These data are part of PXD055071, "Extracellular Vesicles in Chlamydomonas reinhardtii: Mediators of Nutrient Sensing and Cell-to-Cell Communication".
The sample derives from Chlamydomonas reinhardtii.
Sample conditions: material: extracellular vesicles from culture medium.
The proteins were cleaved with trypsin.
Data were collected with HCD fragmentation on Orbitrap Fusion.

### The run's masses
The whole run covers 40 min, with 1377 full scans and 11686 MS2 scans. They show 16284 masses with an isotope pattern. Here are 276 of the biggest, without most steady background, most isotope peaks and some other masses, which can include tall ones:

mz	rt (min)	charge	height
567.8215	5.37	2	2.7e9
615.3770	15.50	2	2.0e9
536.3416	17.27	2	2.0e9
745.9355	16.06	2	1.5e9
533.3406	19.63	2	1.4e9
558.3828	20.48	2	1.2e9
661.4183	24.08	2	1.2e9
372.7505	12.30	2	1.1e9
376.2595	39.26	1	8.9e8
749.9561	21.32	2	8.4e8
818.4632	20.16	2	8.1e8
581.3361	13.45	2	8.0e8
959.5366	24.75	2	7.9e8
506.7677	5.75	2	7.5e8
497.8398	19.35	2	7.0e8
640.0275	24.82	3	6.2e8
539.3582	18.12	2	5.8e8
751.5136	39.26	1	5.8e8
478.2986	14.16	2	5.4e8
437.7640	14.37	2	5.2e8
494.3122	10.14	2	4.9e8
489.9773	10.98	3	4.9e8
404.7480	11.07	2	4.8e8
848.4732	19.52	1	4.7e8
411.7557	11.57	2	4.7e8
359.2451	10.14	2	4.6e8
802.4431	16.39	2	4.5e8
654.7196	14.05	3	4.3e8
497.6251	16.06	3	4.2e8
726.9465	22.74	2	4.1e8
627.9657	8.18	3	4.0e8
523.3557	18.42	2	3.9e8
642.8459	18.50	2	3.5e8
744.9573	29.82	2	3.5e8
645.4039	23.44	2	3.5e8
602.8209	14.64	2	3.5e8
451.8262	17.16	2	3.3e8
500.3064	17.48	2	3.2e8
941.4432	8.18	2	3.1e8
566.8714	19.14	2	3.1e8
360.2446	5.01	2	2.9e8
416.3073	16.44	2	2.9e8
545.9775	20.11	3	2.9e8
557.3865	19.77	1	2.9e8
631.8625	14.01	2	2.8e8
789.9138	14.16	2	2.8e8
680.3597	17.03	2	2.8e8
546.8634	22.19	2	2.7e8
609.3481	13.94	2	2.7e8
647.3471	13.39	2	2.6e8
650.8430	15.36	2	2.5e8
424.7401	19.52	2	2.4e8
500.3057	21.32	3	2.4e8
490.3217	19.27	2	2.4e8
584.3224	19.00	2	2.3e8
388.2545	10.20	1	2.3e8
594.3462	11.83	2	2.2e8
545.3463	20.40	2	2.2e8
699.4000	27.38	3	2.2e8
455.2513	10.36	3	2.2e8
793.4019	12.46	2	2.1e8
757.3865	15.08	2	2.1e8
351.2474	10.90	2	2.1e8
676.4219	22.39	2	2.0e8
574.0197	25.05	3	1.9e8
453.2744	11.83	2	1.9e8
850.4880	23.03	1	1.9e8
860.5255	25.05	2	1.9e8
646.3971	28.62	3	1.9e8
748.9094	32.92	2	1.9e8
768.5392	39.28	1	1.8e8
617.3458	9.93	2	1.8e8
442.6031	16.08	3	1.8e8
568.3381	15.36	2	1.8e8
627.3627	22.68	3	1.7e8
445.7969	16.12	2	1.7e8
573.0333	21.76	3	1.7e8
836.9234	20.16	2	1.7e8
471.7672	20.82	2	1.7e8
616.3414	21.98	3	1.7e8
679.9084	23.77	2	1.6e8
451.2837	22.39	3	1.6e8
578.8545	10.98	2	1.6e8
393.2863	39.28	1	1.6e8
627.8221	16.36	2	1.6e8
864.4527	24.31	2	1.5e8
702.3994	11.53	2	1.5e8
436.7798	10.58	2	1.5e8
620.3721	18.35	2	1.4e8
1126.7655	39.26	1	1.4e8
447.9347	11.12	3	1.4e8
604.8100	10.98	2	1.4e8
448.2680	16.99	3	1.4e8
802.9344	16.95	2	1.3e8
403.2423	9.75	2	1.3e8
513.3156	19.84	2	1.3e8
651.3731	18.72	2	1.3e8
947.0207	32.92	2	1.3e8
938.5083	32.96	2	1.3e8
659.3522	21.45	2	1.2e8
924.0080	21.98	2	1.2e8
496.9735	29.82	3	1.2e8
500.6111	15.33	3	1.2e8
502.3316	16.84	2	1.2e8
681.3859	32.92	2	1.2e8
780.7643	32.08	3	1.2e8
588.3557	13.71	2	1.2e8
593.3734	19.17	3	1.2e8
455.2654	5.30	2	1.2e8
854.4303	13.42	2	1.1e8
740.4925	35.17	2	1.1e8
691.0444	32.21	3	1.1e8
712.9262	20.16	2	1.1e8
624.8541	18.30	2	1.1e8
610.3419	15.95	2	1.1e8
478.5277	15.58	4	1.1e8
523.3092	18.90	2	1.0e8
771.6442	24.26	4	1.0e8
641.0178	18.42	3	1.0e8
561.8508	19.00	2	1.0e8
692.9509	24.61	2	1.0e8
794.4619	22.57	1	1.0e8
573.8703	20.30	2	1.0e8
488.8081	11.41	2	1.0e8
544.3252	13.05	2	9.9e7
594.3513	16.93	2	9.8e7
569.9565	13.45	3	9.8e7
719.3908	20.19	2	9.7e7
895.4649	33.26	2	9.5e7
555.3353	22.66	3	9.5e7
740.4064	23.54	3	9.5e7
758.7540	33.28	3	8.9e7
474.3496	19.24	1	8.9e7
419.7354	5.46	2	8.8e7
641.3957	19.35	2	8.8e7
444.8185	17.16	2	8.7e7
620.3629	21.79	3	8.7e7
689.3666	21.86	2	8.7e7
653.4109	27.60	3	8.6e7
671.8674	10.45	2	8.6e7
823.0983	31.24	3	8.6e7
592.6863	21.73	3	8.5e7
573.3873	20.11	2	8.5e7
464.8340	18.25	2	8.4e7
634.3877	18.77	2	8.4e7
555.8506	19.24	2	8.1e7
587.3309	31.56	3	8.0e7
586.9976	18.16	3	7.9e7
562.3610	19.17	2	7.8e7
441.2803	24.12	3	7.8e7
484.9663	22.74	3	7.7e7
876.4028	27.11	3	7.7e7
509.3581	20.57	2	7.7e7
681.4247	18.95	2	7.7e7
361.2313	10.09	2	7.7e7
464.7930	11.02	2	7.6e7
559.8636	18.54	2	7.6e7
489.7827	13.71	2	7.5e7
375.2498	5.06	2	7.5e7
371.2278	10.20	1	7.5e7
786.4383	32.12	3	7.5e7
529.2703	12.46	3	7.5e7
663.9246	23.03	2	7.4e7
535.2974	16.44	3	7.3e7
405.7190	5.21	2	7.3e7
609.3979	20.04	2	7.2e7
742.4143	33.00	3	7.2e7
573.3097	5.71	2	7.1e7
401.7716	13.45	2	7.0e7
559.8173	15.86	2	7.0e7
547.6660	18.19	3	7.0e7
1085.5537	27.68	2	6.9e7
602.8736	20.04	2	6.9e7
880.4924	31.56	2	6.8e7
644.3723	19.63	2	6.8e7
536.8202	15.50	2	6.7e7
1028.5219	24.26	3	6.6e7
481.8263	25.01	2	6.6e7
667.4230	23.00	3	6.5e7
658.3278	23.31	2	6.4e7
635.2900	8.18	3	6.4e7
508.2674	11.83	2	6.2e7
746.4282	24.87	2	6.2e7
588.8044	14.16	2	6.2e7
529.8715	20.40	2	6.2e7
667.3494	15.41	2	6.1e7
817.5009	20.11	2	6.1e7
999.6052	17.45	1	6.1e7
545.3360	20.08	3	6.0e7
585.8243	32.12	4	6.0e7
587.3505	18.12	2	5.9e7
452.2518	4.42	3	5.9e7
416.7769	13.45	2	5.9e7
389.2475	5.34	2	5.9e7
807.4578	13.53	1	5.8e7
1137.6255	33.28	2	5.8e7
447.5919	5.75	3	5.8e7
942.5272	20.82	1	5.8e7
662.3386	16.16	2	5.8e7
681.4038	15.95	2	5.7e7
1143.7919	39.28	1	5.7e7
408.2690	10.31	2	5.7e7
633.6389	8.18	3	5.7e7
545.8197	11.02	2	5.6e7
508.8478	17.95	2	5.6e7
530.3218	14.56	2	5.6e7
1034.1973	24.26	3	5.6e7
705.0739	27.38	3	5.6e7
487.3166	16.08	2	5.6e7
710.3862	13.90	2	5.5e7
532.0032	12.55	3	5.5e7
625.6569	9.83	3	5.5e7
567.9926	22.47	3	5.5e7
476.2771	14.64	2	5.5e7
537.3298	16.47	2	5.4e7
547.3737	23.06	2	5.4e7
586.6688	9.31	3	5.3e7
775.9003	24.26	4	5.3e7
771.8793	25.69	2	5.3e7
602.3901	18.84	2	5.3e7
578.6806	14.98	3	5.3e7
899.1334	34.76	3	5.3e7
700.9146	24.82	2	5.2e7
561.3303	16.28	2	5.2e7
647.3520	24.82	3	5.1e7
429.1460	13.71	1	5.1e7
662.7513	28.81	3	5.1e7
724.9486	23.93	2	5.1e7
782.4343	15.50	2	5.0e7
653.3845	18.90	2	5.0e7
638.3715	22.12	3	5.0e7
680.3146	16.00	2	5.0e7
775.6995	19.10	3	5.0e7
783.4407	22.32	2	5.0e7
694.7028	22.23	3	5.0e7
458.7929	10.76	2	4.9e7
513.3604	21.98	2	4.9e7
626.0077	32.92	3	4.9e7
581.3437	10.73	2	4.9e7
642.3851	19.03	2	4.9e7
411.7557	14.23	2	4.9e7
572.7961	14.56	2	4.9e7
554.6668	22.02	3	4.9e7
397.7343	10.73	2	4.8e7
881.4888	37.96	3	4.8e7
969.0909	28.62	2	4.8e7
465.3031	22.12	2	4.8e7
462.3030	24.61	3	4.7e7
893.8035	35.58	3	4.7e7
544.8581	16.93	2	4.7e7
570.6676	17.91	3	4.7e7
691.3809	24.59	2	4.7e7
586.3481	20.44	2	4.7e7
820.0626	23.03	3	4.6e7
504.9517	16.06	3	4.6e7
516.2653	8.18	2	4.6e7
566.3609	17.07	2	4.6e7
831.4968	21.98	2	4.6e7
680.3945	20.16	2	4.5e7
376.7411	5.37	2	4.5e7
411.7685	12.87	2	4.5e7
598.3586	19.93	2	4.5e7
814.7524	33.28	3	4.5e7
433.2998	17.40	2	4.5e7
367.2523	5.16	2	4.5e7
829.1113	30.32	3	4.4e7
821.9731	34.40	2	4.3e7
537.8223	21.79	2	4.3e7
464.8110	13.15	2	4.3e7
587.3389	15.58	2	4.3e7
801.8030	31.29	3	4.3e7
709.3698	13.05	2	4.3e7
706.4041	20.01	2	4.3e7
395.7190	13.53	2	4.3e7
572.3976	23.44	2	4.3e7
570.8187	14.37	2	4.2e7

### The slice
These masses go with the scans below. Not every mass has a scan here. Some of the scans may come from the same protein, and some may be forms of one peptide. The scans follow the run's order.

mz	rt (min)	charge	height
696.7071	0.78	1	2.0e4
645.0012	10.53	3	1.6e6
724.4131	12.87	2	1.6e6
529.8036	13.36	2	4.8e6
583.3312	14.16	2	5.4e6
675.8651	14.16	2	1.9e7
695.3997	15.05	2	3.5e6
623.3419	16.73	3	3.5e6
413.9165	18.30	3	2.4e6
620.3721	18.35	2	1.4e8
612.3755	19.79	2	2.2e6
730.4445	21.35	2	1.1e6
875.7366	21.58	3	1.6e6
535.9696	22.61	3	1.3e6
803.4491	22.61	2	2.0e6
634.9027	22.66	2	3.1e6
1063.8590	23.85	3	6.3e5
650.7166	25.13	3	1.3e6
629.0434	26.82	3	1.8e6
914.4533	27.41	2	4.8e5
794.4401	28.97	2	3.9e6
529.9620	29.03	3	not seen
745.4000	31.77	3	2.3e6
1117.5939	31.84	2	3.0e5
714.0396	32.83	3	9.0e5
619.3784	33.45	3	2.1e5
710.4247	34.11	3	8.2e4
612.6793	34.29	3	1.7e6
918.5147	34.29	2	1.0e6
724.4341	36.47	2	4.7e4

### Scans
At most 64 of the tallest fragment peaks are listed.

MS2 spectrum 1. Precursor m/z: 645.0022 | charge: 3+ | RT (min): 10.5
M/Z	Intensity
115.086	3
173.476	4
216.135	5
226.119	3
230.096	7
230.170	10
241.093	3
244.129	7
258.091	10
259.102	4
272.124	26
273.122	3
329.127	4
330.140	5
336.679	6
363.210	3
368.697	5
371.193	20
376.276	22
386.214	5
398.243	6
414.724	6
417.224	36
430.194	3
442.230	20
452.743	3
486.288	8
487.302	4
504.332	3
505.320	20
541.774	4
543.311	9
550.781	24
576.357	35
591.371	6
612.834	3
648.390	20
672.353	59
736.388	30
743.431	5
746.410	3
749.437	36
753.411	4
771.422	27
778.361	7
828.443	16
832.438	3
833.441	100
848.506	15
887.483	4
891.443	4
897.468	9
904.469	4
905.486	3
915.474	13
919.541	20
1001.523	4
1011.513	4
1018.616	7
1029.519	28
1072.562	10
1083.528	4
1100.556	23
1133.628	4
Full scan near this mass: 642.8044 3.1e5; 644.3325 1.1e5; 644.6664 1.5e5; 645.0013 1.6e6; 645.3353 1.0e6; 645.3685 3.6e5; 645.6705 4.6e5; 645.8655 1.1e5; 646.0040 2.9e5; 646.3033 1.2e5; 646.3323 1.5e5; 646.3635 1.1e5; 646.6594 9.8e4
Peak labels:
376.276,y1
505.320,y2
576.357,y3
736.388,y4
368.697,y4 2+
833.441,y5
417.224,y5 2+
452.743,y6 2+
486.288,b3
543.311,b4
672.353,b5
771.422,b6
828.443,b7
915.474,b8
1029.519,b9
1100.556,b10
753.411,b6-H2O
897.468,b8-H2O
1011.513,b9-H2O
1083.528,b10-NH3
743.431,a6
887.483,a8
1001.523,a9
1072.562,a10
226.119,VGS-H2O internal
230.096,PC[Carbamidomethyl]-CO internal
241.093,GSN-H2O internal
244.129,VGS internal
258.091,PC[Carbamidomethyl] internal
259.102,GSN internal
273.122,SNA internal
329.127,APC[Carbamidomethyl] internal
330.140,GSNA internal
230.170,tag ion
Proposed sequence: [TMT6plex]-AGQGEVGSNAPC[Carbamidomethyl]AEK[TMT6plex] (confidence 0.99)
Source protein: Uncharacterized protein (CHLRE_09g398500v5, A0A2K3DCZ9)

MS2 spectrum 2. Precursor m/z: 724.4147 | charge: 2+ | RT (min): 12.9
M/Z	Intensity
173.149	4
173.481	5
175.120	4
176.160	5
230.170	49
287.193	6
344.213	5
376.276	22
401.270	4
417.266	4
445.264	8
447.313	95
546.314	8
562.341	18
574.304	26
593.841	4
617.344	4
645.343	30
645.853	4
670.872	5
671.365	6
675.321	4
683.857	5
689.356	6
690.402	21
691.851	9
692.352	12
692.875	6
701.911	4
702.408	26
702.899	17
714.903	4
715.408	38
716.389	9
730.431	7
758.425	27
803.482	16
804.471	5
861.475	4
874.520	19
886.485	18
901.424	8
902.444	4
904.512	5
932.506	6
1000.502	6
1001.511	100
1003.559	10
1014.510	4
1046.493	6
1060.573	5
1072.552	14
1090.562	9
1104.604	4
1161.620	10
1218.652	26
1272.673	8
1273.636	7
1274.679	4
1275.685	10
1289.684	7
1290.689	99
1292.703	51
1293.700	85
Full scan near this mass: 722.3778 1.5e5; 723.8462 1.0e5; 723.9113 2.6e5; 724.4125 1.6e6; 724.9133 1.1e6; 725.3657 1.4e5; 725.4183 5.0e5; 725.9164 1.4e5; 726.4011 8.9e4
Peak labels:
376.276,y1
447.313,y2
562.341,y3
690.402,y4
803.482,y5
874.520,y6
1003.559,y7
1104.604,y8
1161.620,y9
287.193,b1
344.213,b2
445.264,b3
574.304,b4
645.343,b5
758.425,b6
886.485,b7
1001.511,b8
1072.552,b9
417.266,a3
617.344,a5
730.431,a6
715.408,parent-H2O 2+
230.170,tag ion
Proposed sequence: [TMT6plex]-GGTEALQDAK[TMT6plex] (confidence 0.99)
Source protein: Uncharacterized protein (CHLRE_13g588550v5, A8HUY7)

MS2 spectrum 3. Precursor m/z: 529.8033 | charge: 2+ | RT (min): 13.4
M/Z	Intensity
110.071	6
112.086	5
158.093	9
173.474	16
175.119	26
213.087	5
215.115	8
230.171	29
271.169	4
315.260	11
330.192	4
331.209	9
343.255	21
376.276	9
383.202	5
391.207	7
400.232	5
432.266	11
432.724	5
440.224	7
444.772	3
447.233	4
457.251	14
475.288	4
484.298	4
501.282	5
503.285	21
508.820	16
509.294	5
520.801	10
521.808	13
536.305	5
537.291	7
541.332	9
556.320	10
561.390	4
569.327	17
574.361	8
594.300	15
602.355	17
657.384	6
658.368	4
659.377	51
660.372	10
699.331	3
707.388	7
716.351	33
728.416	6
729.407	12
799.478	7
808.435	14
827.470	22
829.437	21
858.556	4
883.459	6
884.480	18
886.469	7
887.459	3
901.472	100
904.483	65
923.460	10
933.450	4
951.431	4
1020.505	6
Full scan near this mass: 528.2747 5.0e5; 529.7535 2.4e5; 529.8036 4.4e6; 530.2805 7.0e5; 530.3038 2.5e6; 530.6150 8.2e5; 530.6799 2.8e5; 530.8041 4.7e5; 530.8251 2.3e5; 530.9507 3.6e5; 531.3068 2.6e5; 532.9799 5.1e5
Peak labels:
175.119,y1
400.232,y4
457.251,y5
556.320,y6
716.351,y7
343.255,b1
503.285,b2
602.355,b3
659.377,b4
827.470,b6
884.480,b7
158.093,y1-NH3
215.115,y2-NH3
383.202,y4-NH3
440.224,y5-NH3
699.331,y7-NH3
315.260,a1
475.288,a2
574.361,a3
520.801,parent-H2O 2+
112.086,imm(R-NH3)
230.171,tag ion
Proposed sequence: [TMT6plex]-LC[Carbamidomethyl]VGPAGR (confidence 0.99)
Source protein: Acyl-coenzyme A oxidase (CHLRE_11g467350v5, A0A2K3D821)
Likely also present: [TMT6plex]-TTHPDTLFNASR/3 at m/z 530.28, with b2 432.266, y4 447.233, b3 569.327, y5 594.300, y6 707.388, y7 808.435, y8 923.460

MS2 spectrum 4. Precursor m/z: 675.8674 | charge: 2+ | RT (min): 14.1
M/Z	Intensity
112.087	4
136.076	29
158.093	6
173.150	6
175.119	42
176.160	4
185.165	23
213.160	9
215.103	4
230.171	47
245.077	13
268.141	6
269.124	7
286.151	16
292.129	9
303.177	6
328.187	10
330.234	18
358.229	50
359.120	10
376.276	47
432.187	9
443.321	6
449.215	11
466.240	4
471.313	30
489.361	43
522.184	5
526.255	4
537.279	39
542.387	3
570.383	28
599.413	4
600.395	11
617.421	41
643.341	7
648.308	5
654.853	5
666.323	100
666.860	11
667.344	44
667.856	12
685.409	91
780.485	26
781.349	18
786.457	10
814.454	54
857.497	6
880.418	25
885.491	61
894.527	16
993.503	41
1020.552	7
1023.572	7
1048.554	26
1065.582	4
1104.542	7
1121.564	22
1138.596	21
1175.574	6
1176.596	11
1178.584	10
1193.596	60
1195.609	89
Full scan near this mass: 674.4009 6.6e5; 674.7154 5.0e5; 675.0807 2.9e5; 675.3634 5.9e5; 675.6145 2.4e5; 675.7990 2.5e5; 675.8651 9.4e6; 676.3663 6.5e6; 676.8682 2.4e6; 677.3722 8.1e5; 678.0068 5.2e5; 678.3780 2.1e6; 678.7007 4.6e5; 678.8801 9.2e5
Peak labels:
175.119,y1
303.177,y2
466.240,y3
537.279,y4
666.323,y5
781.349,y6
880.418,y7
993.503,y8
358.229,b1
471.313,b2
570.383,b3
685.409,b4
814.454,b5
885.491,b6
1048.554,b7
158.093,y1-NH3
286.151,y2-NH3
449.215,y3-NH3
648.308,y5-H2O
330.234,a1
443.321,a2
542.387,a3
786.457,a5
857.497,a6
1020.552,a7
666.860,parent-H2O 2+
185.165,LV-CO internal
213.160,LV internal
215.103,VD internal
245.077,DE internal
292.129,YQ internal
328.187,LVD internal
112.087,imm(R-NH3)
136.076,imm(Y)
230.171,tag ion
Proposed sequence: [TMT6plex]-QLVDEAYQR (confidence 0.99)
Source protein: PPM-type phosphatase domain-containing protein (CHLRE_01g030200v5, A8HQG8)

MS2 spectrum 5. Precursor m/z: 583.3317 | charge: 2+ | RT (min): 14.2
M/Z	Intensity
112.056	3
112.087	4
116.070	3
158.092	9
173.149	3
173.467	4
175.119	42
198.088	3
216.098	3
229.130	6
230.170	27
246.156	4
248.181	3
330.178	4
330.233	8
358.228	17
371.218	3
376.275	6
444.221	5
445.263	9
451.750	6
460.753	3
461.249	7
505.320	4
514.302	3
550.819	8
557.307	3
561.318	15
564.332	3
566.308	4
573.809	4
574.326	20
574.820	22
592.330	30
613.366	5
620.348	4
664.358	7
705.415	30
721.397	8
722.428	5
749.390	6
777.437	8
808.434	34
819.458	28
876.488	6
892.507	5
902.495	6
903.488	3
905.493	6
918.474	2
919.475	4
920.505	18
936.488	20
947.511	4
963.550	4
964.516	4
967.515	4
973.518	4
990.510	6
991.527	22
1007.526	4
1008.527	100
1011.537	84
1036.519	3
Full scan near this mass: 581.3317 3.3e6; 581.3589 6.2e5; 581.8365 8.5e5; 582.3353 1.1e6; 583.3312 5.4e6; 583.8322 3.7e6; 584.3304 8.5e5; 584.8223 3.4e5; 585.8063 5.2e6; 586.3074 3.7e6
Peak labels:
175.119,y1
246.156,y2
461.249,y4
574.326,y5
721.397,y6
808.434,y7
358.228,b1
445.263,b2
592.330,b3
705.415,b4
819.458,b5
920.505,b6
158.092,y1-NH3
229.130,y2-NH3
330.178,y3-NH3
444.221,y4-NH3
557.307,y5-NH3
902.495,b6-H2O
903.488,b6-NH3
330.233,a1
564.332,a3
892.507,a6
574.820,parent-NH3 2+
198.088,NT-H2O internal
216.098,NT internal
112.087,imm(R-NH3)
230.170,tag ion
Proposed sequence: [TMT6plex]-QSFLNTAR (confidence 0.99)
Source protein: Uncharacterized protein (CHLRE_01g047550v5, A8HN42)

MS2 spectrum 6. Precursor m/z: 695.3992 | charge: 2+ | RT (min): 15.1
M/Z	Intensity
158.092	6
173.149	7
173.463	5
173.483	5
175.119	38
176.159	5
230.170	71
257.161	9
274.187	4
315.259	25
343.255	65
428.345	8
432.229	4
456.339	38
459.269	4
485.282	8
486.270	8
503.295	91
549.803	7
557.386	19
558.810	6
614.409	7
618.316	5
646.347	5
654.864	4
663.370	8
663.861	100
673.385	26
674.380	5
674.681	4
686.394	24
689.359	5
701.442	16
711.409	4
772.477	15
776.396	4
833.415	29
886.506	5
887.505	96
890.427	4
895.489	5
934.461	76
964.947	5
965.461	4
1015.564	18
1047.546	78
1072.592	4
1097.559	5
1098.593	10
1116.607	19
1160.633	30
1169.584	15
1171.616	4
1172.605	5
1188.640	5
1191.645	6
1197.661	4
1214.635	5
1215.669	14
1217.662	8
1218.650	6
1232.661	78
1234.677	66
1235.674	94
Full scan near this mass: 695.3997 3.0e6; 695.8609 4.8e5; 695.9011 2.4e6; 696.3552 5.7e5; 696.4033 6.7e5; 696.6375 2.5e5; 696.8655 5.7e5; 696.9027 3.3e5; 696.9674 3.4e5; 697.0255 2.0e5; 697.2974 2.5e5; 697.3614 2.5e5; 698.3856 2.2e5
Peak labels:
175.119,y1
274.187,y2
503.295,y4
618.316,y5
689.359,y6
776.396,y7
833.415,y8
934.461,y9
1047.546,y10
343.255,b1
456.339,b2
557.386,b3
614.409,b4
701.442,b5
772.477,b6
887.505,b7
1015.564,b8
1116.607,b9
158.092,y1-NH3
257.161,y2-NH3
485.282,y4-H2O
486.270,y4-NH3
1098.593,b9-H2O
1197.661,b10-H2O
315.259,a1
428.345,a2
686.394,parent-H2O 2+
230.170,tag ion
Proposed sequence: [TMT6plex]-LITGSADQTVR (confidence 0.99)
Source protein: Eukaryotic translation initiation factor 3 subunit I (CHLRE_03g194400v5, A8IWL4)

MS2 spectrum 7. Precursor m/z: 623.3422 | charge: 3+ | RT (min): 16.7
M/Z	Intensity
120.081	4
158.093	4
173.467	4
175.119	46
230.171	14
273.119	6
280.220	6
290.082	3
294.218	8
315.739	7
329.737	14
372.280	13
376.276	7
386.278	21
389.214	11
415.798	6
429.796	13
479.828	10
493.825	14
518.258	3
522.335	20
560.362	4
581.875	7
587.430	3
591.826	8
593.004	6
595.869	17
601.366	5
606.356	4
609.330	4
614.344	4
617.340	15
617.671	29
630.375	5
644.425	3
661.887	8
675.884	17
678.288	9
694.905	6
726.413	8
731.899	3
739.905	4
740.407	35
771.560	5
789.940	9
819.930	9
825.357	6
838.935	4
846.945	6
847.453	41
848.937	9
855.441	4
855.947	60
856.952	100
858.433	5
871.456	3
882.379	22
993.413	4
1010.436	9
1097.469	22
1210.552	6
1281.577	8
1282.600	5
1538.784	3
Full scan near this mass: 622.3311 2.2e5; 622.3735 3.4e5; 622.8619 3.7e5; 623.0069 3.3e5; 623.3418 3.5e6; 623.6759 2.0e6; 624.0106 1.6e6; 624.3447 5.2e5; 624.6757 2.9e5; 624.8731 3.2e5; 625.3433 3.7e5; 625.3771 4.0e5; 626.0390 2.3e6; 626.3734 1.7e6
Peak labels:
175.119,y1
389.214,y3
518.258,y4
678.288,y5
825.357,y6
882.379,y7
1010.436,y8
1097.469,y9
1210.552,y10
587.430,b1
294.218,b1 2+
329.737,b2 2+
386.278,b3 2+
429.796,b4 2+
493.825,b5 2+
522.335,b6 2+
595.869,b7 2+
675.884,b8 2+
740.407,b9 2+
789.940,b10 2+
847.453,b11 2+
158.093,y1-NH3
273.119,y2-NH3
993.413,y8-NH3
731.899,b9-NH3 2+
838.935,b11-NH3 2+
617.340,parent-H2O 3+
617.671,parent-NH3 3+
290.082,C[Carbamidomethyl]E internal
120.081,imm(F)
230.171,tag ion
Proposed sequence: [TMT6plex]-K[TMT6plex]ALSQGFC[Carbamidomethyl]EVDR (confidence 0.99)
Source protein: PPM-type phosphatase domain-containing protein (CHLRE_01g030200v5, A8HQG8)

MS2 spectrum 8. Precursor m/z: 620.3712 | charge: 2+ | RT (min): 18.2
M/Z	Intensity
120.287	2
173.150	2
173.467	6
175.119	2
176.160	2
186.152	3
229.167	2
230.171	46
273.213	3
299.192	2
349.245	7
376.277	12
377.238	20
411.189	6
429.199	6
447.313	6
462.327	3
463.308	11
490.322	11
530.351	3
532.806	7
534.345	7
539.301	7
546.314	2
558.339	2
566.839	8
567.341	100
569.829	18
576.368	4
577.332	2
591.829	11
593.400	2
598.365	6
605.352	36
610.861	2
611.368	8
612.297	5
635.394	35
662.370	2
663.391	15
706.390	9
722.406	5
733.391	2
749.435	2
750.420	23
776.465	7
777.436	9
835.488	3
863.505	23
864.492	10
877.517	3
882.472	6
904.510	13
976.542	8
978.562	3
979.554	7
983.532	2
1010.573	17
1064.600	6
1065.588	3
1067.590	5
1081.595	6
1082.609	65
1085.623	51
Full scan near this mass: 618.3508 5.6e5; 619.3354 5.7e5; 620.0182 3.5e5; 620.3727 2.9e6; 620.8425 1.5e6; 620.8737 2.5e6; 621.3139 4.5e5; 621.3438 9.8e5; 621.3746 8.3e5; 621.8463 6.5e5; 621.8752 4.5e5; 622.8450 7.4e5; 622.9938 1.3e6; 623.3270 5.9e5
Peak labels:
376.277,y1
463.308,y2
534.345,y3
635.394,y4
750.420,y5
863.505,y6
377.238,b1
490.322,b2
605.352,b3
777.436,b5
733.391,y5-NH3
349.245,a1
462.327,a2
611.368,parent-H2O 2+
230.171,tag ion
Proposed sequence: [TMT6plex]-FIDTASK[TMT6plex] (confidence 0.99)
Source protein: Uncharacterized protein (CHLRE_10g417700v5, A8ID84)

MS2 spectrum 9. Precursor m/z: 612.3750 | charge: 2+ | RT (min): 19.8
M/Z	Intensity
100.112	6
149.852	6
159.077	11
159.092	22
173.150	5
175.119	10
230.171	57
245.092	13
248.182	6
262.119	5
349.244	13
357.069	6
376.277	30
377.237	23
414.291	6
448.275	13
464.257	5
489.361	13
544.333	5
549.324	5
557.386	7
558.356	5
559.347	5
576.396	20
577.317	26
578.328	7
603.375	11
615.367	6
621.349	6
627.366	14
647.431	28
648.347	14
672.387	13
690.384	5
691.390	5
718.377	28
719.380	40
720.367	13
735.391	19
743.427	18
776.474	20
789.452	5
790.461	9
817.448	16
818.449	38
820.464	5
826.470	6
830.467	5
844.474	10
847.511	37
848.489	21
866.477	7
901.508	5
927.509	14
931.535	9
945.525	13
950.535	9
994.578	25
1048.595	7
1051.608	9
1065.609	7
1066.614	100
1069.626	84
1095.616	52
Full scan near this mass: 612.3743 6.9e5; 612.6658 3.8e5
Peak labels:
376.277,y1
489.361,y2
576.396,y3
647.431,y4
776.474,y5
847.511,y6
377.237,b1
448.275,b2
577.317,b3
735.391,b5
830.467,b6-H2O
349.244,a1
549.324,a3
603.375,parent-H2O 2+
230.171,tag ion
Proposed sequence: [TMT6plex]-FAEASLK[TMT6plex] (confidence 0.99)
Source protein: Uncharacterized protein (CHLRE_01g024950v5, A0A2K3E6D4)

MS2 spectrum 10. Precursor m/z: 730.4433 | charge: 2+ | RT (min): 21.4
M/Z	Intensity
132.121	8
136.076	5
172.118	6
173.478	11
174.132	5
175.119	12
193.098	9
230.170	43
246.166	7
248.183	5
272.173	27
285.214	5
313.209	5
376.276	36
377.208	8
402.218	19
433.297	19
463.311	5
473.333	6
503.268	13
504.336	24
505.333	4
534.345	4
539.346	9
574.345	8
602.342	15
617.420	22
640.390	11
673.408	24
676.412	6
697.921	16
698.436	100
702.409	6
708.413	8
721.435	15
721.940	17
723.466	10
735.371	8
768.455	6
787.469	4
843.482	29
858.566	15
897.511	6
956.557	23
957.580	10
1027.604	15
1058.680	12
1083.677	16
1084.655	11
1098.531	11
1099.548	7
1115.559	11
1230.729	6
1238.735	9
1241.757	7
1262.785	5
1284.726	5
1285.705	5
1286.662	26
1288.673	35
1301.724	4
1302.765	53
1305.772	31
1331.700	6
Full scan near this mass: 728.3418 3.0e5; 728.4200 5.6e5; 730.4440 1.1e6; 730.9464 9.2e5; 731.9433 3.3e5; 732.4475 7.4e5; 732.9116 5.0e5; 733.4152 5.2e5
Peak labels:
376.276,y1
433.297,y2
504.336,y3
617.420,y4
858.566,y6
1058.680,y8
402.218,b2
503.268,b3
602.342,b4
843.482,b6
956.557,b7
1027.604,b8
574.345,a4
721.435,parent-H2O 2+
721.940,parent-NH3 2+
230.170,tag ion
Proposed sequence: [TMT6plex]-GDTVQIIAGK[TMT6plex] (confidence 0.90)
Source protein: KOW domain-containing protein (CHLRE_16g652550v5, A8J9D9)

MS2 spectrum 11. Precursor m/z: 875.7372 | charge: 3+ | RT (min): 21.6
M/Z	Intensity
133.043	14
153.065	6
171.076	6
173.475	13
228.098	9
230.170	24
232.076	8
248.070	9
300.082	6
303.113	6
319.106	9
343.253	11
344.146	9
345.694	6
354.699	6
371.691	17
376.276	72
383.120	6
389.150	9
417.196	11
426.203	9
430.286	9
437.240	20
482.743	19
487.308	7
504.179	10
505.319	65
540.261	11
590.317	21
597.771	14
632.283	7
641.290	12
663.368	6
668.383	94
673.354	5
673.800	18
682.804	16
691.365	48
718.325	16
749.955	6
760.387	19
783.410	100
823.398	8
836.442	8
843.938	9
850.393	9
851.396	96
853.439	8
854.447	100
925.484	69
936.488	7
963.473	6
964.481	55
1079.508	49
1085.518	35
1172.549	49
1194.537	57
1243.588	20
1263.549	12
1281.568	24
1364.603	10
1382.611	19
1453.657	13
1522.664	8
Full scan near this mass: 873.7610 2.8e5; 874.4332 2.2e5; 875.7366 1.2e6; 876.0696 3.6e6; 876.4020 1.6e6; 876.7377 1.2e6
Peak labels:
376.276,y1
505.319,y2
668.383,y3
783.410,y4
854.447,y5
925.484,y6
1085.518,y7
1172.549,y8
1243.588,y9
343.253,b1
430.286,b2
590.317,b3
691.365,b4
851.396,b5
964.481,b6
1079.508,b7
1194.537,b8
1281.568,b9
1382.611,b10
1453.657,b11
487.308,y2-H2O
836.442,y5-H2O
673.354,b4-H2O
1263.549,b9-H2O
1364.603,b10-H2O
1522.664,b12-H2O
663.368,a4
823.398,a5
936.488,a6
232.076,C[Carbamidomethyl]A internal
248.070,SC[Carbamidomethyl] internal
303.113,C[Carbamidomethyl]AA internal
319.106,ASC[Carbamidomethyl] internal
344.146,LDD internal
389.150,C[Carbamidomethyl]LD internal
504.179,C[Carbamidomethyl]LDD internal
133.043,imm(C(cam))
230.170,tag ion
Proposed sequence: [TMT6plex]-LSC[Carbamidomethyl]TC[Carbamidomethyl]LDDSTASC[Carbamidomethyl]AADYEK[TMT6plex] (confidence 0.99)
Source protein: Hydroxyproline-rich glycoprotein (CHLRE_02g089450v5, A0A2K3E152)

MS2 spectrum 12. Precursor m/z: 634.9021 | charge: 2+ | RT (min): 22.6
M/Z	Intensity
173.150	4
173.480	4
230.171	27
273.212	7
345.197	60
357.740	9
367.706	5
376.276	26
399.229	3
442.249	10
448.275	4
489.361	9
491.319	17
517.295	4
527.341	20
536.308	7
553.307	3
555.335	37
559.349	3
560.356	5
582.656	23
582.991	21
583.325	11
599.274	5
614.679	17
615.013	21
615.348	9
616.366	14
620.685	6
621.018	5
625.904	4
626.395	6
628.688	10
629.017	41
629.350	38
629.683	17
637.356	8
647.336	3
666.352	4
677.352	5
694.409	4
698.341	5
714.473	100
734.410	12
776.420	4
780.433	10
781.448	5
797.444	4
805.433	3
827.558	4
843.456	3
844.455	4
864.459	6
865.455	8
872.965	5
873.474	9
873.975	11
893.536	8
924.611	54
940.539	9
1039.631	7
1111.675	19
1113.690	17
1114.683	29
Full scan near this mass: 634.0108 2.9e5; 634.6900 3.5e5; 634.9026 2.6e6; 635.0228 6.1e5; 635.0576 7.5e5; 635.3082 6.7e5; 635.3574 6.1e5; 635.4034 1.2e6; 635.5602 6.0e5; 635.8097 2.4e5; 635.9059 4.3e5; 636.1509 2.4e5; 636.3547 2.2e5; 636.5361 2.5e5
Peak labels:
376.276,y1
489.361,y2
714.473,y4
357.740,y4 2+
827.558,y5
924.611,y6
345.197,b1
442.249,b2
555.335,b3
893.536,b6
527.341,a3
625.904,parent-H2O 2+
626.395,parent-NH3 2+
230.171,tag ion
Proposed sequence: [TMT6plex]-DPIPQLK[TMT6plex] (confidence 0.95)
Source protein: Pyruvate dehydrogenase E1 component subunit alpha (CHLRE_02g099850v5, A0A2K3E272)

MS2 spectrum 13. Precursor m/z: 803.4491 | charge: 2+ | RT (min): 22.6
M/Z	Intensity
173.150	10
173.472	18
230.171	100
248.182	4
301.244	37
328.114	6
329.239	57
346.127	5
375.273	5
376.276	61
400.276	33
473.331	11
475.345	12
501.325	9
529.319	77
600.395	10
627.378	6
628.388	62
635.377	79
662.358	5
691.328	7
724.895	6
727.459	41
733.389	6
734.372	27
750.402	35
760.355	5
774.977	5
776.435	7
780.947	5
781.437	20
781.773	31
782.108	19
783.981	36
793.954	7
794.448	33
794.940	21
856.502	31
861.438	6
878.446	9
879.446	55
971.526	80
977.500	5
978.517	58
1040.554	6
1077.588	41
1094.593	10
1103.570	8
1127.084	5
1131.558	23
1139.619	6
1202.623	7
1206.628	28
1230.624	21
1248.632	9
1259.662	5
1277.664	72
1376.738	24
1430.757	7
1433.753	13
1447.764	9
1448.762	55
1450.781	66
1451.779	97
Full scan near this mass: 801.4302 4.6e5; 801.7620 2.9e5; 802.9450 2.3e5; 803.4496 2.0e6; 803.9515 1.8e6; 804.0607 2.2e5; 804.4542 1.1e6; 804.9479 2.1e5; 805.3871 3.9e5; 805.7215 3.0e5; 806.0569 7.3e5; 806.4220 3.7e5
Peak labels:
376.276,y1
475.345,y2
635.377,y3
750.402,y4
879.446,y5
978.517,y6
1077.588,y7
1206.628,y8
1277.664,y9
329.239,b1
400.276,b2
529.319,b3
628.388,b4
727.459,b5
856.502,b6
971.526,b7
1131.558,b8
1230.624,b9
861.438,y5-H2O
1259.662,y9-H2O
301.244,a1
501.325,a3
600.395,a4
1103.570,a8
794.448,parent-H2O 2+
794.940,parent-NH3 2+
230.171,tag ion
Proposed sequence: [TMT6plex]-VAEVVEDC[Carbamidomethyl]VK[TMT6plex] (confidence 0.99)
Source protein: Pyruvate dehydrogenase E1 component subunit alpha (CHLRE_02g099850v5, A0A2K3E272)

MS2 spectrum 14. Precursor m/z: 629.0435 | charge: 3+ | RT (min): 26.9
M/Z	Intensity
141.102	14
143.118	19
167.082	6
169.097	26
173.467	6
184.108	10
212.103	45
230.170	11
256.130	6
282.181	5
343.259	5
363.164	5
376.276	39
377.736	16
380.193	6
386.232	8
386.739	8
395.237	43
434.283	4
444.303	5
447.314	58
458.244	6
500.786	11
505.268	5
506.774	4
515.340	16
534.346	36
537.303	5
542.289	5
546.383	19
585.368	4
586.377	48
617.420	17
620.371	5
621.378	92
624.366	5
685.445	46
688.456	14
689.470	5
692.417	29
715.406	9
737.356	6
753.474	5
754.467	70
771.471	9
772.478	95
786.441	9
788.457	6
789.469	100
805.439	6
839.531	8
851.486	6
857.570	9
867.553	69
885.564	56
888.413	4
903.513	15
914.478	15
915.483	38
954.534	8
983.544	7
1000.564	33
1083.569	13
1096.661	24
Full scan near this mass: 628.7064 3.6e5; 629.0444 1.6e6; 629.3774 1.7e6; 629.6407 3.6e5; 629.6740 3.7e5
Peak labels:
376.276,y1
447.314,y2
534.346,y3
621.378,y4
692.417,y5
789.469,y6
395.237,y6 2+
903.513,y7
1000.564,y8
500.786,y8 2+
444.303,b2
515.340,b3
586.377,b4
685.445,b5
772.478,b6
885.564,b7
1096.661,b9
386.232,y6-H2O 2+
983.544,y8-NH3
754.467,b6-H2O
867.553,b7-H2O
857.570,a7
141.102,PA-CO internal
169.097,PA internal
184.108,PN-CO internal
212.103,PN internal
256.130,PAS internal
380.193,PNPA internal
230.170,tag ion
Proposed sequence: [TMT6plex]-LTAAVSLPNPASSAK[TMT6plex] (confidence 0.99)
Source protein: Uncharacterized protein (CHLRE_01g013700v5, A8HPF4)

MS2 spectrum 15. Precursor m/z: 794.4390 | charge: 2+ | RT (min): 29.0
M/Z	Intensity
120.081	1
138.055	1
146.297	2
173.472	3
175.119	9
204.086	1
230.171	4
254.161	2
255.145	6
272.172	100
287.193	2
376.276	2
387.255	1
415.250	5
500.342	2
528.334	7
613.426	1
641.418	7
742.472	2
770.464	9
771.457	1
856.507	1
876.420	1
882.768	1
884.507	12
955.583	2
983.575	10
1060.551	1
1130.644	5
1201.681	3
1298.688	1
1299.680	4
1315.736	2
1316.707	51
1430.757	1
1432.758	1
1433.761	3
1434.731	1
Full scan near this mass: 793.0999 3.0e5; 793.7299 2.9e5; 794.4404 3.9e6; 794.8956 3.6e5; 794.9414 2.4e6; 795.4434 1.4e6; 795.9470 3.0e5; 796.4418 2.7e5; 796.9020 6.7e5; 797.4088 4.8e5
Peak labels:
175.119,y1
272.172,y2
1060.551,y9
287.193,b1
415.250,b2
528.334,b3
641.418,b4
770.464,b5
884.507,b6
983.575,b7
1130.644,b8
1201.681,b9
1316.707,b10
254.161,y2-H2O
255.145,y2-NH3
1298.688,b10-H2O
1299.680,b10-NH3
387.255,a2
500.342,a3
613.426,a4
742.472,a5
856.507,a6
955.583,a7
120.081,imm(F)
230.171,tag ion
Proposed sequence: [TMT6plex]-GQLLENVFADPR (confidence 0.99)
Source protein: Pyruvate dehydrogenase E1 component subunit alpha (CHLRE_02g099850v5, A0A2K3E272)

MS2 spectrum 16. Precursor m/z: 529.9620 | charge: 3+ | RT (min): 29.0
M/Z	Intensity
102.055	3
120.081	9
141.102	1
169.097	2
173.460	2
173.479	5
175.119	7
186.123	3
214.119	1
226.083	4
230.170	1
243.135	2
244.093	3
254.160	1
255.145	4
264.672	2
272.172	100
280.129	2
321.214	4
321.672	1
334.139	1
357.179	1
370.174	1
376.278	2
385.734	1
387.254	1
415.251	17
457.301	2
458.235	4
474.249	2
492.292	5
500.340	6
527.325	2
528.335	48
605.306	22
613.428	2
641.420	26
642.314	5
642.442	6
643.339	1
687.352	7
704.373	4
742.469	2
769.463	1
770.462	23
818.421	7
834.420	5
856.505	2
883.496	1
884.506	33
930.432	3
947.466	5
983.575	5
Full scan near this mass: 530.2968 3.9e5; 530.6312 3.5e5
Same neutral mass as scan 15, at another charge and at about the same time. The peaks in common include scan 15's b2, b3, b4, b5, b6, b7, y1 and y2.
Peak labels:
175.119,y1
272.172,y2
458.235,y4
605.306,y5
704.373,y6
818.421,y7
947.466,y8
415.251,b2
528.335,b3
641.420,b4
770.462,b5
884.506,b6
983.575,b7
254.160,y2-H2O
255.145,y2-NH3
370.174,y3-NH3
687.352,y6-NH3
930.432,y8-NH3
387.254,a2
500.340,a3
613.428,a4
742.469,a5
856.505,a6
186.123,NV-CO internal
214.119,NV internal
226.083,EN-H2O internal
243.135,LE internal
244.093,EN internal
334.139,FAD internal
357.179,LEN internal
102.055,imm(E)
120.081,imm(F)
230.170,tag ion
Proposed sequence: [TMT6plex]-GQLLENVFADPR (confidence 0.99)
Source protein: Pyruvate dehydrogenase E1 component subunit alpha (CHLRE_02g099850v5, A0A2K3E272)

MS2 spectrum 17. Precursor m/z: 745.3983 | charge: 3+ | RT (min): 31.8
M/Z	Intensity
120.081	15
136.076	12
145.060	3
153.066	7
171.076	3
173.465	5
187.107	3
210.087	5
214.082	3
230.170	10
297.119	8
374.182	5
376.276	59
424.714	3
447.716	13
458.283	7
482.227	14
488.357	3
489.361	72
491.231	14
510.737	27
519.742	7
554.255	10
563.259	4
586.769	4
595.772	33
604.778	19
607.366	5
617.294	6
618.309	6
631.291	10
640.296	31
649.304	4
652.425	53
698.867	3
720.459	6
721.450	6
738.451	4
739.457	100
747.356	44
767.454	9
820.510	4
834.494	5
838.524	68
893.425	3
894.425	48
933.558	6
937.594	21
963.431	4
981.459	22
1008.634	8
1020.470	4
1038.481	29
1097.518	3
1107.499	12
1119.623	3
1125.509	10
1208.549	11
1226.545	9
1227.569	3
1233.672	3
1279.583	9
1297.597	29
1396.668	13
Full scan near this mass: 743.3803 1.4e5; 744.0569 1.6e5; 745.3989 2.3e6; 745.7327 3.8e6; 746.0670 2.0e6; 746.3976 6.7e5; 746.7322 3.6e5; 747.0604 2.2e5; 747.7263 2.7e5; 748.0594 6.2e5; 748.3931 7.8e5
Peak labels:
376.276,y1
489.361,y2
652.425,y3
739.457,y4
838.524,y5
937.594,y6
1008.634,y7
458.283,b2
618.309,b3
747.356,b4
894.425,b5
981.459,b6
1038.481,b7
1125.509,b8
1297.597,b10
1396.668,b11
721.450,y4-H2O
820.510,y5-H2O
1020.470,b7-H2O
1107.499,b8-H2O
1208.549,b9-H2O
1279.583,b10-H2O
1097.518,a8
145.060,SG internal
187.107,VS internal
120.081,imm(F)
136.076,imm(Y)
230.170,tag ion
Proposed sequence: [TMT6plex]-IDC[Carbamidomethyl]EFSGSTAVVSYLK[TMT6plex] (confidence 0.99)
Source protein: PPM-type phosphatase domain-containing protein (CHLRE_01g030200v5, A8HQG8)
Likely also present: [TMT6plex]-TYLIGGVDANYADYIK[TMT6plex]/3 at m/z 745.41, with b3 607.366, y4 767.454, b6 834.494, b7 933.558, b9 1119.623, b10 1233.672

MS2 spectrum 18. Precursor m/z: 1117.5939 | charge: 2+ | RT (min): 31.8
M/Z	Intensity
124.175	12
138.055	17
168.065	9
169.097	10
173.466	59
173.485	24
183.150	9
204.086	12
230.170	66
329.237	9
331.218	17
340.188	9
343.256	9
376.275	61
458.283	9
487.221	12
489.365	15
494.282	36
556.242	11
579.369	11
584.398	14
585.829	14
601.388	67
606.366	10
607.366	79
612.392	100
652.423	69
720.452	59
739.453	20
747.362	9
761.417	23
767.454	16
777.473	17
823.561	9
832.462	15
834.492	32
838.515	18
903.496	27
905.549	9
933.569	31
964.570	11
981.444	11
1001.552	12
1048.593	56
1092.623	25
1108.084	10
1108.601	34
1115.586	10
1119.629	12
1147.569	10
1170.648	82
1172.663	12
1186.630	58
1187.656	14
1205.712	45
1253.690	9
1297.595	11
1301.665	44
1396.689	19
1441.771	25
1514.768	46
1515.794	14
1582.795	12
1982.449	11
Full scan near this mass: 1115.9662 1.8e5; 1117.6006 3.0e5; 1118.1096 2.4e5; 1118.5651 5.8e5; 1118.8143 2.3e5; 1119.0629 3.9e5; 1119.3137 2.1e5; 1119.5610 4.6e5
Same neutral mass as scan 17, at another charge and at about the same time. Shared peaks include scan 17's b6, b10, b11, y1, y2, y3, y4 and y5.
Peak labels:
376.275,y1
489.365,y2
652.423,y3
739.453,y4
838.515,y5
343.256,b1
458.283,b2
747.362,b4
981.444,b6
1297.595,b10
1396.689,b11
1108.601,parent-H2O 2+
230.170,tag ion
Proposed sequence: [TMT6plex]-IDC[Carbamidomethyl]EFSGSTAVVSYLK[TMT6plex] (confidence 0.99)
Source protein: PPM-type phosphatase domain-containing protein (CHLRE_01g030200v5, A8HQG8)

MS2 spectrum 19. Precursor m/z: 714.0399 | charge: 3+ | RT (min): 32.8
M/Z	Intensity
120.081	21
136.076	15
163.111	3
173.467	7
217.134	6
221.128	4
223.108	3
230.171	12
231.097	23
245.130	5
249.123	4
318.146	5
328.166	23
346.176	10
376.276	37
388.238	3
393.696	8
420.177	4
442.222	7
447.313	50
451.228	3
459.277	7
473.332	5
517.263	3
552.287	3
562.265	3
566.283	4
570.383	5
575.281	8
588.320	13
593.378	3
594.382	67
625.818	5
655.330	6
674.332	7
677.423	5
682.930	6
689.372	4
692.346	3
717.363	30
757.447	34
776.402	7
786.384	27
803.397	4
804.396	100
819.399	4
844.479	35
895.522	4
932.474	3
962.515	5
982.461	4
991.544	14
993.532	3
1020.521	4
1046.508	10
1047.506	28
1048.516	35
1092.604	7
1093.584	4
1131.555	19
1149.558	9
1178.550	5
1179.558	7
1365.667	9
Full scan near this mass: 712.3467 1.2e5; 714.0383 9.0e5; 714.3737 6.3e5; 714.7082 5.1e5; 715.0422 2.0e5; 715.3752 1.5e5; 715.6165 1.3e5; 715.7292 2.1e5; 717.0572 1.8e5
Peak labels:
376.276,y1
447.313,y2
594.382,y3
757.447,y4
844.479,y5
991.544,y6
1092.604,y7
388.238,b2
459.277,b3
588.320,b4
717.363,b5
804.396,b6
1048.516,b8
1149.558,b9
786.384,b6-H2O
1131.555,b9-H2O
689.372,a5
776.402,a6
1020.521,a8
217.134,PF-CO internal
221.128,FT-CO internal
245.130,PF internal
249.123,FT internal
328.166,PFT-H2O internal
346.176,PFT internal
120.081,imm(F)
136.076,imm(Y)
230.171,tag ion
Proposed sequence: [TMT6plex]-SAAEESPFTFSYFAK[TMT6plex] (confidence 0.99)
Source protein: Uncharacterized protein (CHLRE_01g024950v5, A0A2K3E6D4)

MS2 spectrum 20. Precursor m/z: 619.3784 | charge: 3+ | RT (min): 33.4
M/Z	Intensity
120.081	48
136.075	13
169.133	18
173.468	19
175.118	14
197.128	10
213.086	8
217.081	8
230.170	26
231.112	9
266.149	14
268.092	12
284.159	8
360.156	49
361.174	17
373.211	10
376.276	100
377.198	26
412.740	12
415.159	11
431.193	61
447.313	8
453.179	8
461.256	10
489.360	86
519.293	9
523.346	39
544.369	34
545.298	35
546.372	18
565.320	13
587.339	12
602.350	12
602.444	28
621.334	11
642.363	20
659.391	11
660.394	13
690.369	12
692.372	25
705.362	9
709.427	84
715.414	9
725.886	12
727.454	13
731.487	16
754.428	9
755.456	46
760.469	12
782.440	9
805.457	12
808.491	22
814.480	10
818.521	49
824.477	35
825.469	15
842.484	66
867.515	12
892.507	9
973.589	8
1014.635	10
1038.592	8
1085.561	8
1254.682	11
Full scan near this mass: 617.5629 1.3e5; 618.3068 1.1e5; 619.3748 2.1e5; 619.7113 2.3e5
Peak labels:
376.276,y1
489.360,y2
602.444,y3
731.487,y4
818.521,y5
1014.635,y7
642.363,b4
755.456,b5
842.484,b6
1038.592,b8
1254.682,b10
824.477,b6-H2O
727.454,a5
266.149,SPV-H2O internal
284.159,SPV internal
230.170,tag ion
Proposed sequence: [TMT6plex]-LSDPISPVSEILK[TMT6plex] (confidence 0.99)
Source protein: CP-type G domain-containing protein (CHLRE_12g533050v5, A0A2K3D4Y7)

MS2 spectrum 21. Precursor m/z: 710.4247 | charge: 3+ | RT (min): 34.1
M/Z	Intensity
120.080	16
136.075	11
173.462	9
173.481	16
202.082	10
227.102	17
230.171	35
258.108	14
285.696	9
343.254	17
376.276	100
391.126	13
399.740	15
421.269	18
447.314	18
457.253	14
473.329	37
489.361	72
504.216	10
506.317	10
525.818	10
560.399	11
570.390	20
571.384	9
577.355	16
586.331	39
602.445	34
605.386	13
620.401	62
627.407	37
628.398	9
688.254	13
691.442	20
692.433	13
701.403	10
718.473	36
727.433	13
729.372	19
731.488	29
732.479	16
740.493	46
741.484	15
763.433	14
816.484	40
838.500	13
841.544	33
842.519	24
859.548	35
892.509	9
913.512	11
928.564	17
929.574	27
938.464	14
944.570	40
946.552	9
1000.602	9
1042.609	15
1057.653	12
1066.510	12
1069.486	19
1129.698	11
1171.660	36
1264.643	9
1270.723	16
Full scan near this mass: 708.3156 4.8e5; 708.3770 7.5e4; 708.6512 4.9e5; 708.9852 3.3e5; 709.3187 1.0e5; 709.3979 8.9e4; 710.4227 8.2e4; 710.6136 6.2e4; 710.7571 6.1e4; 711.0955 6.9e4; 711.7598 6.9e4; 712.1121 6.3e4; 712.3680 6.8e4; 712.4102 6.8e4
Peak labels:
376.276,y1
489.361,y2
602.445,y3
731.488,y4
859.548,y5
343.254,b1
627.407,b4
740.493,b5
841.544,b6
928.564,b7
1042.609,b8
1171.660,b9
1270.723,b10
842.519,y5-NH3
421.269,y5-H2O 2+
230.171,tag ion
Proposed sequence: [TMT6plex]-LQGVLTSNEVQEILK[TMT6plex] (confidence 0.99)
Source protein: Glycerol-3-phosphate dehydrogenase [NAD(+)] (CHLRE_10g421700v5, A0A2K3D977)

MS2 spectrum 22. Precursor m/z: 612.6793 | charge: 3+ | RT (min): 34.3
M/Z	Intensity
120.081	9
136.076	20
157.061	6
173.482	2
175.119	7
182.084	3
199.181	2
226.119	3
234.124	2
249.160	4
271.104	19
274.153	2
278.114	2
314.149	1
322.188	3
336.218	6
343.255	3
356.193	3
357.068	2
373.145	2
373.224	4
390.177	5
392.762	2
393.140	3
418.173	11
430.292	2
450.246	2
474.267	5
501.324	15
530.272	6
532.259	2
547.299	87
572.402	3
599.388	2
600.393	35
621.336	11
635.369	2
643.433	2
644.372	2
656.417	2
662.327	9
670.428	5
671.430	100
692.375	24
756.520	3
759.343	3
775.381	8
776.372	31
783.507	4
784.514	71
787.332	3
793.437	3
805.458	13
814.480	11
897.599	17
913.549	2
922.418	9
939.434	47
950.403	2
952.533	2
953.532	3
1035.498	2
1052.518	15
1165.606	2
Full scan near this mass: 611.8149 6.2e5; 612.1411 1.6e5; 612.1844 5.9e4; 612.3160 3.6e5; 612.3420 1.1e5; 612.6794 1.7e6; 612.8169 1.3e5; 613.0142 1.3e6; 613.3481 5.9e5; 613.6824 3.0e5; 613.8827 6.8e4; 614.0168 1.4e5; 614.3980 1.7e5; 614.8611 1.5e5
Peak labels:
175.119,y1
322.188,y2
450.246,y3
547.299,y4
274.153,y4 2+
662.327,y5
776.372,y6
939.434,y7
1052.518,y8
1165.606,y9
343.255,b1
430.292,b2
501.324,b3
600.393,b4
671.430,b5
784.514,b6
897.599,b7
530.272,y4-NH3
759.343,y6-NH3
1035.498,y8-NH3
572.402,a4
643.433,a5
756.520,a6
226.119,PQ internal
278.114,YN internal
393.140,YND internal
120.081,imm(F)
136.076,imm(Y)
Proposed sequence: [TMT6plex]-LSAVALLYNDPQFR (confidence 0.99)
Source protein: Hydroxyproline-rich glycoprotein (CHLRE_02g089450v5, A0A2K3E152)

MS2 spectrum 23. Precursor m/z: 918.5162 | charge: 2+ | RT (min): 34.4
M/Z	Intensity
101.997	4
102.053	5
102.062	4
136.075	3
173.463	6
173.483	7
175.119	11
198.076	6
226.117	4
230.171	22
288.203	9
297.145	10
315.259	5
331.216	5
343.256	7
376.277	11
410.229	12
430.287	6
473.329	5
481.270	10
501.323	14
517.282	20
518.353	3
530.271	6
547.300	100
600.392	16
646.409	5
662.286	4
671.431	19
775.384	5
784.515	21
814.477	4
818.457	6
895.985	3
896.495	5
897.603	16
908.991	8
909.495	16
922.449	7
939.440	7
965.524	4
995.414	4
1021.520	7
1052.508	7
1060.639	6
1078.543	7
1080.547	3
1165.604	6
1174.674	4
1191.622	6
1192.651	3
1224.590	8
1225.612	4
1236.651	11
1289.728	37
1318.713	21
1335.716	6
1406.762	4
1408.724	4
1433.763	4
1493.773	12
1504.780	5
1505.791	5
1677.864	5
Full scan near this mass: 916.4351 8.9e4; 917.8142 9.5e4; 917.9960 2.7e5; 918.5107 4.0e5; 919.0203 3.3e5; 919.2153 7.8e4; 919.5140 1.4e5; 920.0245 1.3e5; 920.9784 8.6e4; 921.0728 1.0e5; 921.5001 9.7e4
The same neutral mass as scan 22, at another charge and at about the same time. Shared peaks include scan 22's b5, b6, b7, y1, y4, y7, y8 and y9.
Peak labels:
175.119,y1
547.300,y4
939.440,y7
1052.508,y8
1165.604,y9
1236.651,y10
1335.716,y11
1406.762,y12
1493.773,y13
343.256,b1
430.287,b2
501.323,b3
600.392,b4
671.431,b5
784.515,b6
897.603,b7
1289.728,b10
530.271,y4-NH3
315.259,a1
473.329,a3
909.495,parent-H2O 2+
226.117,PQ internal
136.075,imm(Y)
230.171,tag ion
Proposed sequence: [TMT6plex]-LSAVALLYNDPQFR (confidence 0.99)
Source protein: Hydroxyproline-rich glycoprotein (CHLRE_02g089450v5, A0A2K3E152)

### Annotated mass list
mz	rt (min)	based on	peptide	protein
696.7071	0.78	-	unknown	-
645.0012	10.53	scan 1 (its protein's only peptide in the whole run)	[TMT6plex]-AGQGEVGSNAPC[Carbamidomethyl]AEK[TMT6plex]	Uncharacterized protein (A0A2K3DCZ9) (rests on one peptide)
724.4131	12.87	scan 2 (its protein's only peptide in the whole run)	[TMT6plex]-GGTEALQDAK[TMT6plex]	Uncharacterized protein (A8HUY7) (rests on one peptide)
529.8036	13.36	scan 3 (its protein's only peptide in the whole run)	[TMT6plex]-LC[Carbamidomethyl]VGPAGR	Acyl-coenzyme A oxidase (A0A2K3D821) (rests on one peptide)
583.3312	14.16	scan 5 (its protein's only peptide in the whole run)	[TMT6plex]-QSFLNTAR	Uncharacterized protein (A8HN42) (rests on one peptide)
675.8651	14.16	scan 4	[TMT6plex]-QLVDEAYQR	PPM-type phosphatase domain-containing protein (A8HQG8)
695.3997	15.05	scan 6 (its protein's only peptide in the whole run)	[TMT6plex]-LITGSADQTVR	Eukaryotic translation initiation factor 3 subunit I (A8IWL4) (rests on one peptide)
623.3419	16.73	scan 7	[TMT6plex]-K[TMT6plex]ALSQGFC[Carbamidomethyl]EVDR	PPM-type phosphatase domain-containing protein (A8HQG8)
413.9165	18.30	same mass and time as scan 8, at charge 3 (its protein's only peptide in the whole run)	[TMT6plex]-FIDTASK[TMT6plex]	Uncharacterized protein (A8ID84) (rests on one peptide)
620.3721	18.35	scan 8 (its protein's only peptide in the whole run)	[TMT6plex]-FIDTASK[TMT6plex]	Uncharacterized protein (A8ID84) (rests on one peptide)
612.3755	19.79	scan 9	[TMT6plex]-FAEASLK[TMT6plex]	Uncharacterized protein (A0A2K3E6D4)
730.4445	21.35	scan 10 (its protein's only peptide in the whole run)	[TMT6plex]-GDTVQIIAGK[TMT6plex]	KOW domain-containing protein (A8J9D9) (rests on one peptide)
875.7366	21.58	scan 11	[TMT6plex]-LSC[Carbamidomethyl]TC[Carbamidomethyl]LDDSTASC[Carbamidomethyl]AADYEK[TMT6plex]	Hydroxyproline-rich glycoprotein (A0A2K3E152)
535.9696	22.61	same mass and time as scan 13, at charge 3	[TMT6plex]-VAEVVEDC[Carbamidomethyl]VK[TMT6plex]	Pyruvate dehydrogenase E1 component subunit alpha (A0A2K3E272)
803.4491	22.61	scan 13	[TMT6plex]-VAEVVEDC[Carbamidomethyl]VK[TMT6plex]	Pyruvate dehydrogenase E1 component subunit alpha (A0A2K3E272)
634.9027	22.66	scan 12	[TMT6plex]-DPIPQLK[TMT6plex]	Pyruvate dehydrogenase E1 component subunit alpha (A0A2K3E272)
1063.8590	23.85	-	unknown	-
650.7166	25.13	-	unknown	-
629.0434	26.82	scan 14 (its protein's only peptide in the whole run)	[TMT6plex]-LTAAVSLPNPASSAK[TMT6plex]	Uncharacterized protein (A8HPF4) (rests on one peptide)
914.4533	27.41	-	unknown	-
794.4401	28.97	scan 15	[TMT6plex]-GQLLENVFADPR	Pyruvate dehydrogenase E1 component subunit alpha (A0A2K3E272)
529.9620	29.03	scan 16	[TMT6plex]-GQLLENVFADPR	Pyruvate dehydrogenase E1 component subunit alpha (A0A2K3E272)
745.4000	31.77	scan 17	[TMT6plex]-IDC[Carbamidomethyl]EFSGSTAVVSYLK[TMT6plex]	PPM-type phosphatase domain-containing protein (A8HQG8)
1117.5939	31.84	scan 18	[TMT6plex]-IDC[Carbamidomethyl]EFSGSTAVVSYLK[TMT6plex]	PPM-type phosphatase domain-containing protein (A8HQG8)
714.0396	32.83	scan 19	[TMT6plex]-SAAEESPFTFSYFAK[TMT6plex]	Uncharacterized protein (A0A2K3E6D4)
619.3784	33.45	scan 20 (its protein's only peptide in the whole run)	[TMT6plex]-LSDPISPVSEILK[TMT6plex]	CP-type G domain-containing protein (A0A2K3D4Y7) (rests on one peptide)
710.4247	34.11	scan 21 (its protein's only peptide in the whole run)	[TMT6plex]-LQGVLTSNEVQEILK[TMT6plex]	Glycerol-3-phosphate dehydrogenase [NAD(+)] (A0A2K3D977) (rests on one peptide)
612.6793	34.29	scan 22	[TMT6plex]-LSAVALLYNDPQFR	Hydroxyproline-rich glycoprotein (A0A2K3E152)
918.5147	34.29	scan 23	[TMT6plex]-LSAVALLYNDPQFR	Hydroxyproline-rich glycoprotein (A0A2K3E152)
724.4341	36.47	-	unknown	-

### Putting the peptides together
- Scans 4, 7, 17 and 18: 3 peptides of PPM-type phosphatase domain-containing protein (CHLRE_01g030200v5, A8HQG8). These scans cover residues 218-229, 236-251 and 394-402 of its 424 residues.
- Scans 9 and 19: 2 peptides of Uncharacterized protein (CHLRE_01g024950v5, A0A2K3E6D4). These scans cover residues 97-111 and 624-630 of its 828 residues.
- Scans 11, 22 and 23: 2 peptides of Hydroxyproline-rich glycoprotein (CHLRE_02g089450v5, A0A2K3E152). These scans cover residues 81-99 and 147-160 of its 380 residues.
- Scans 12, 13, 15 and 16: 3 peptides of Pyruvate dehydrogenase E1 component subunit alpha (CHLRE_02g099850v5, A0A2K3E272). These scans cover residues 383-389, 410-419 and 430-441 of its 466 residues.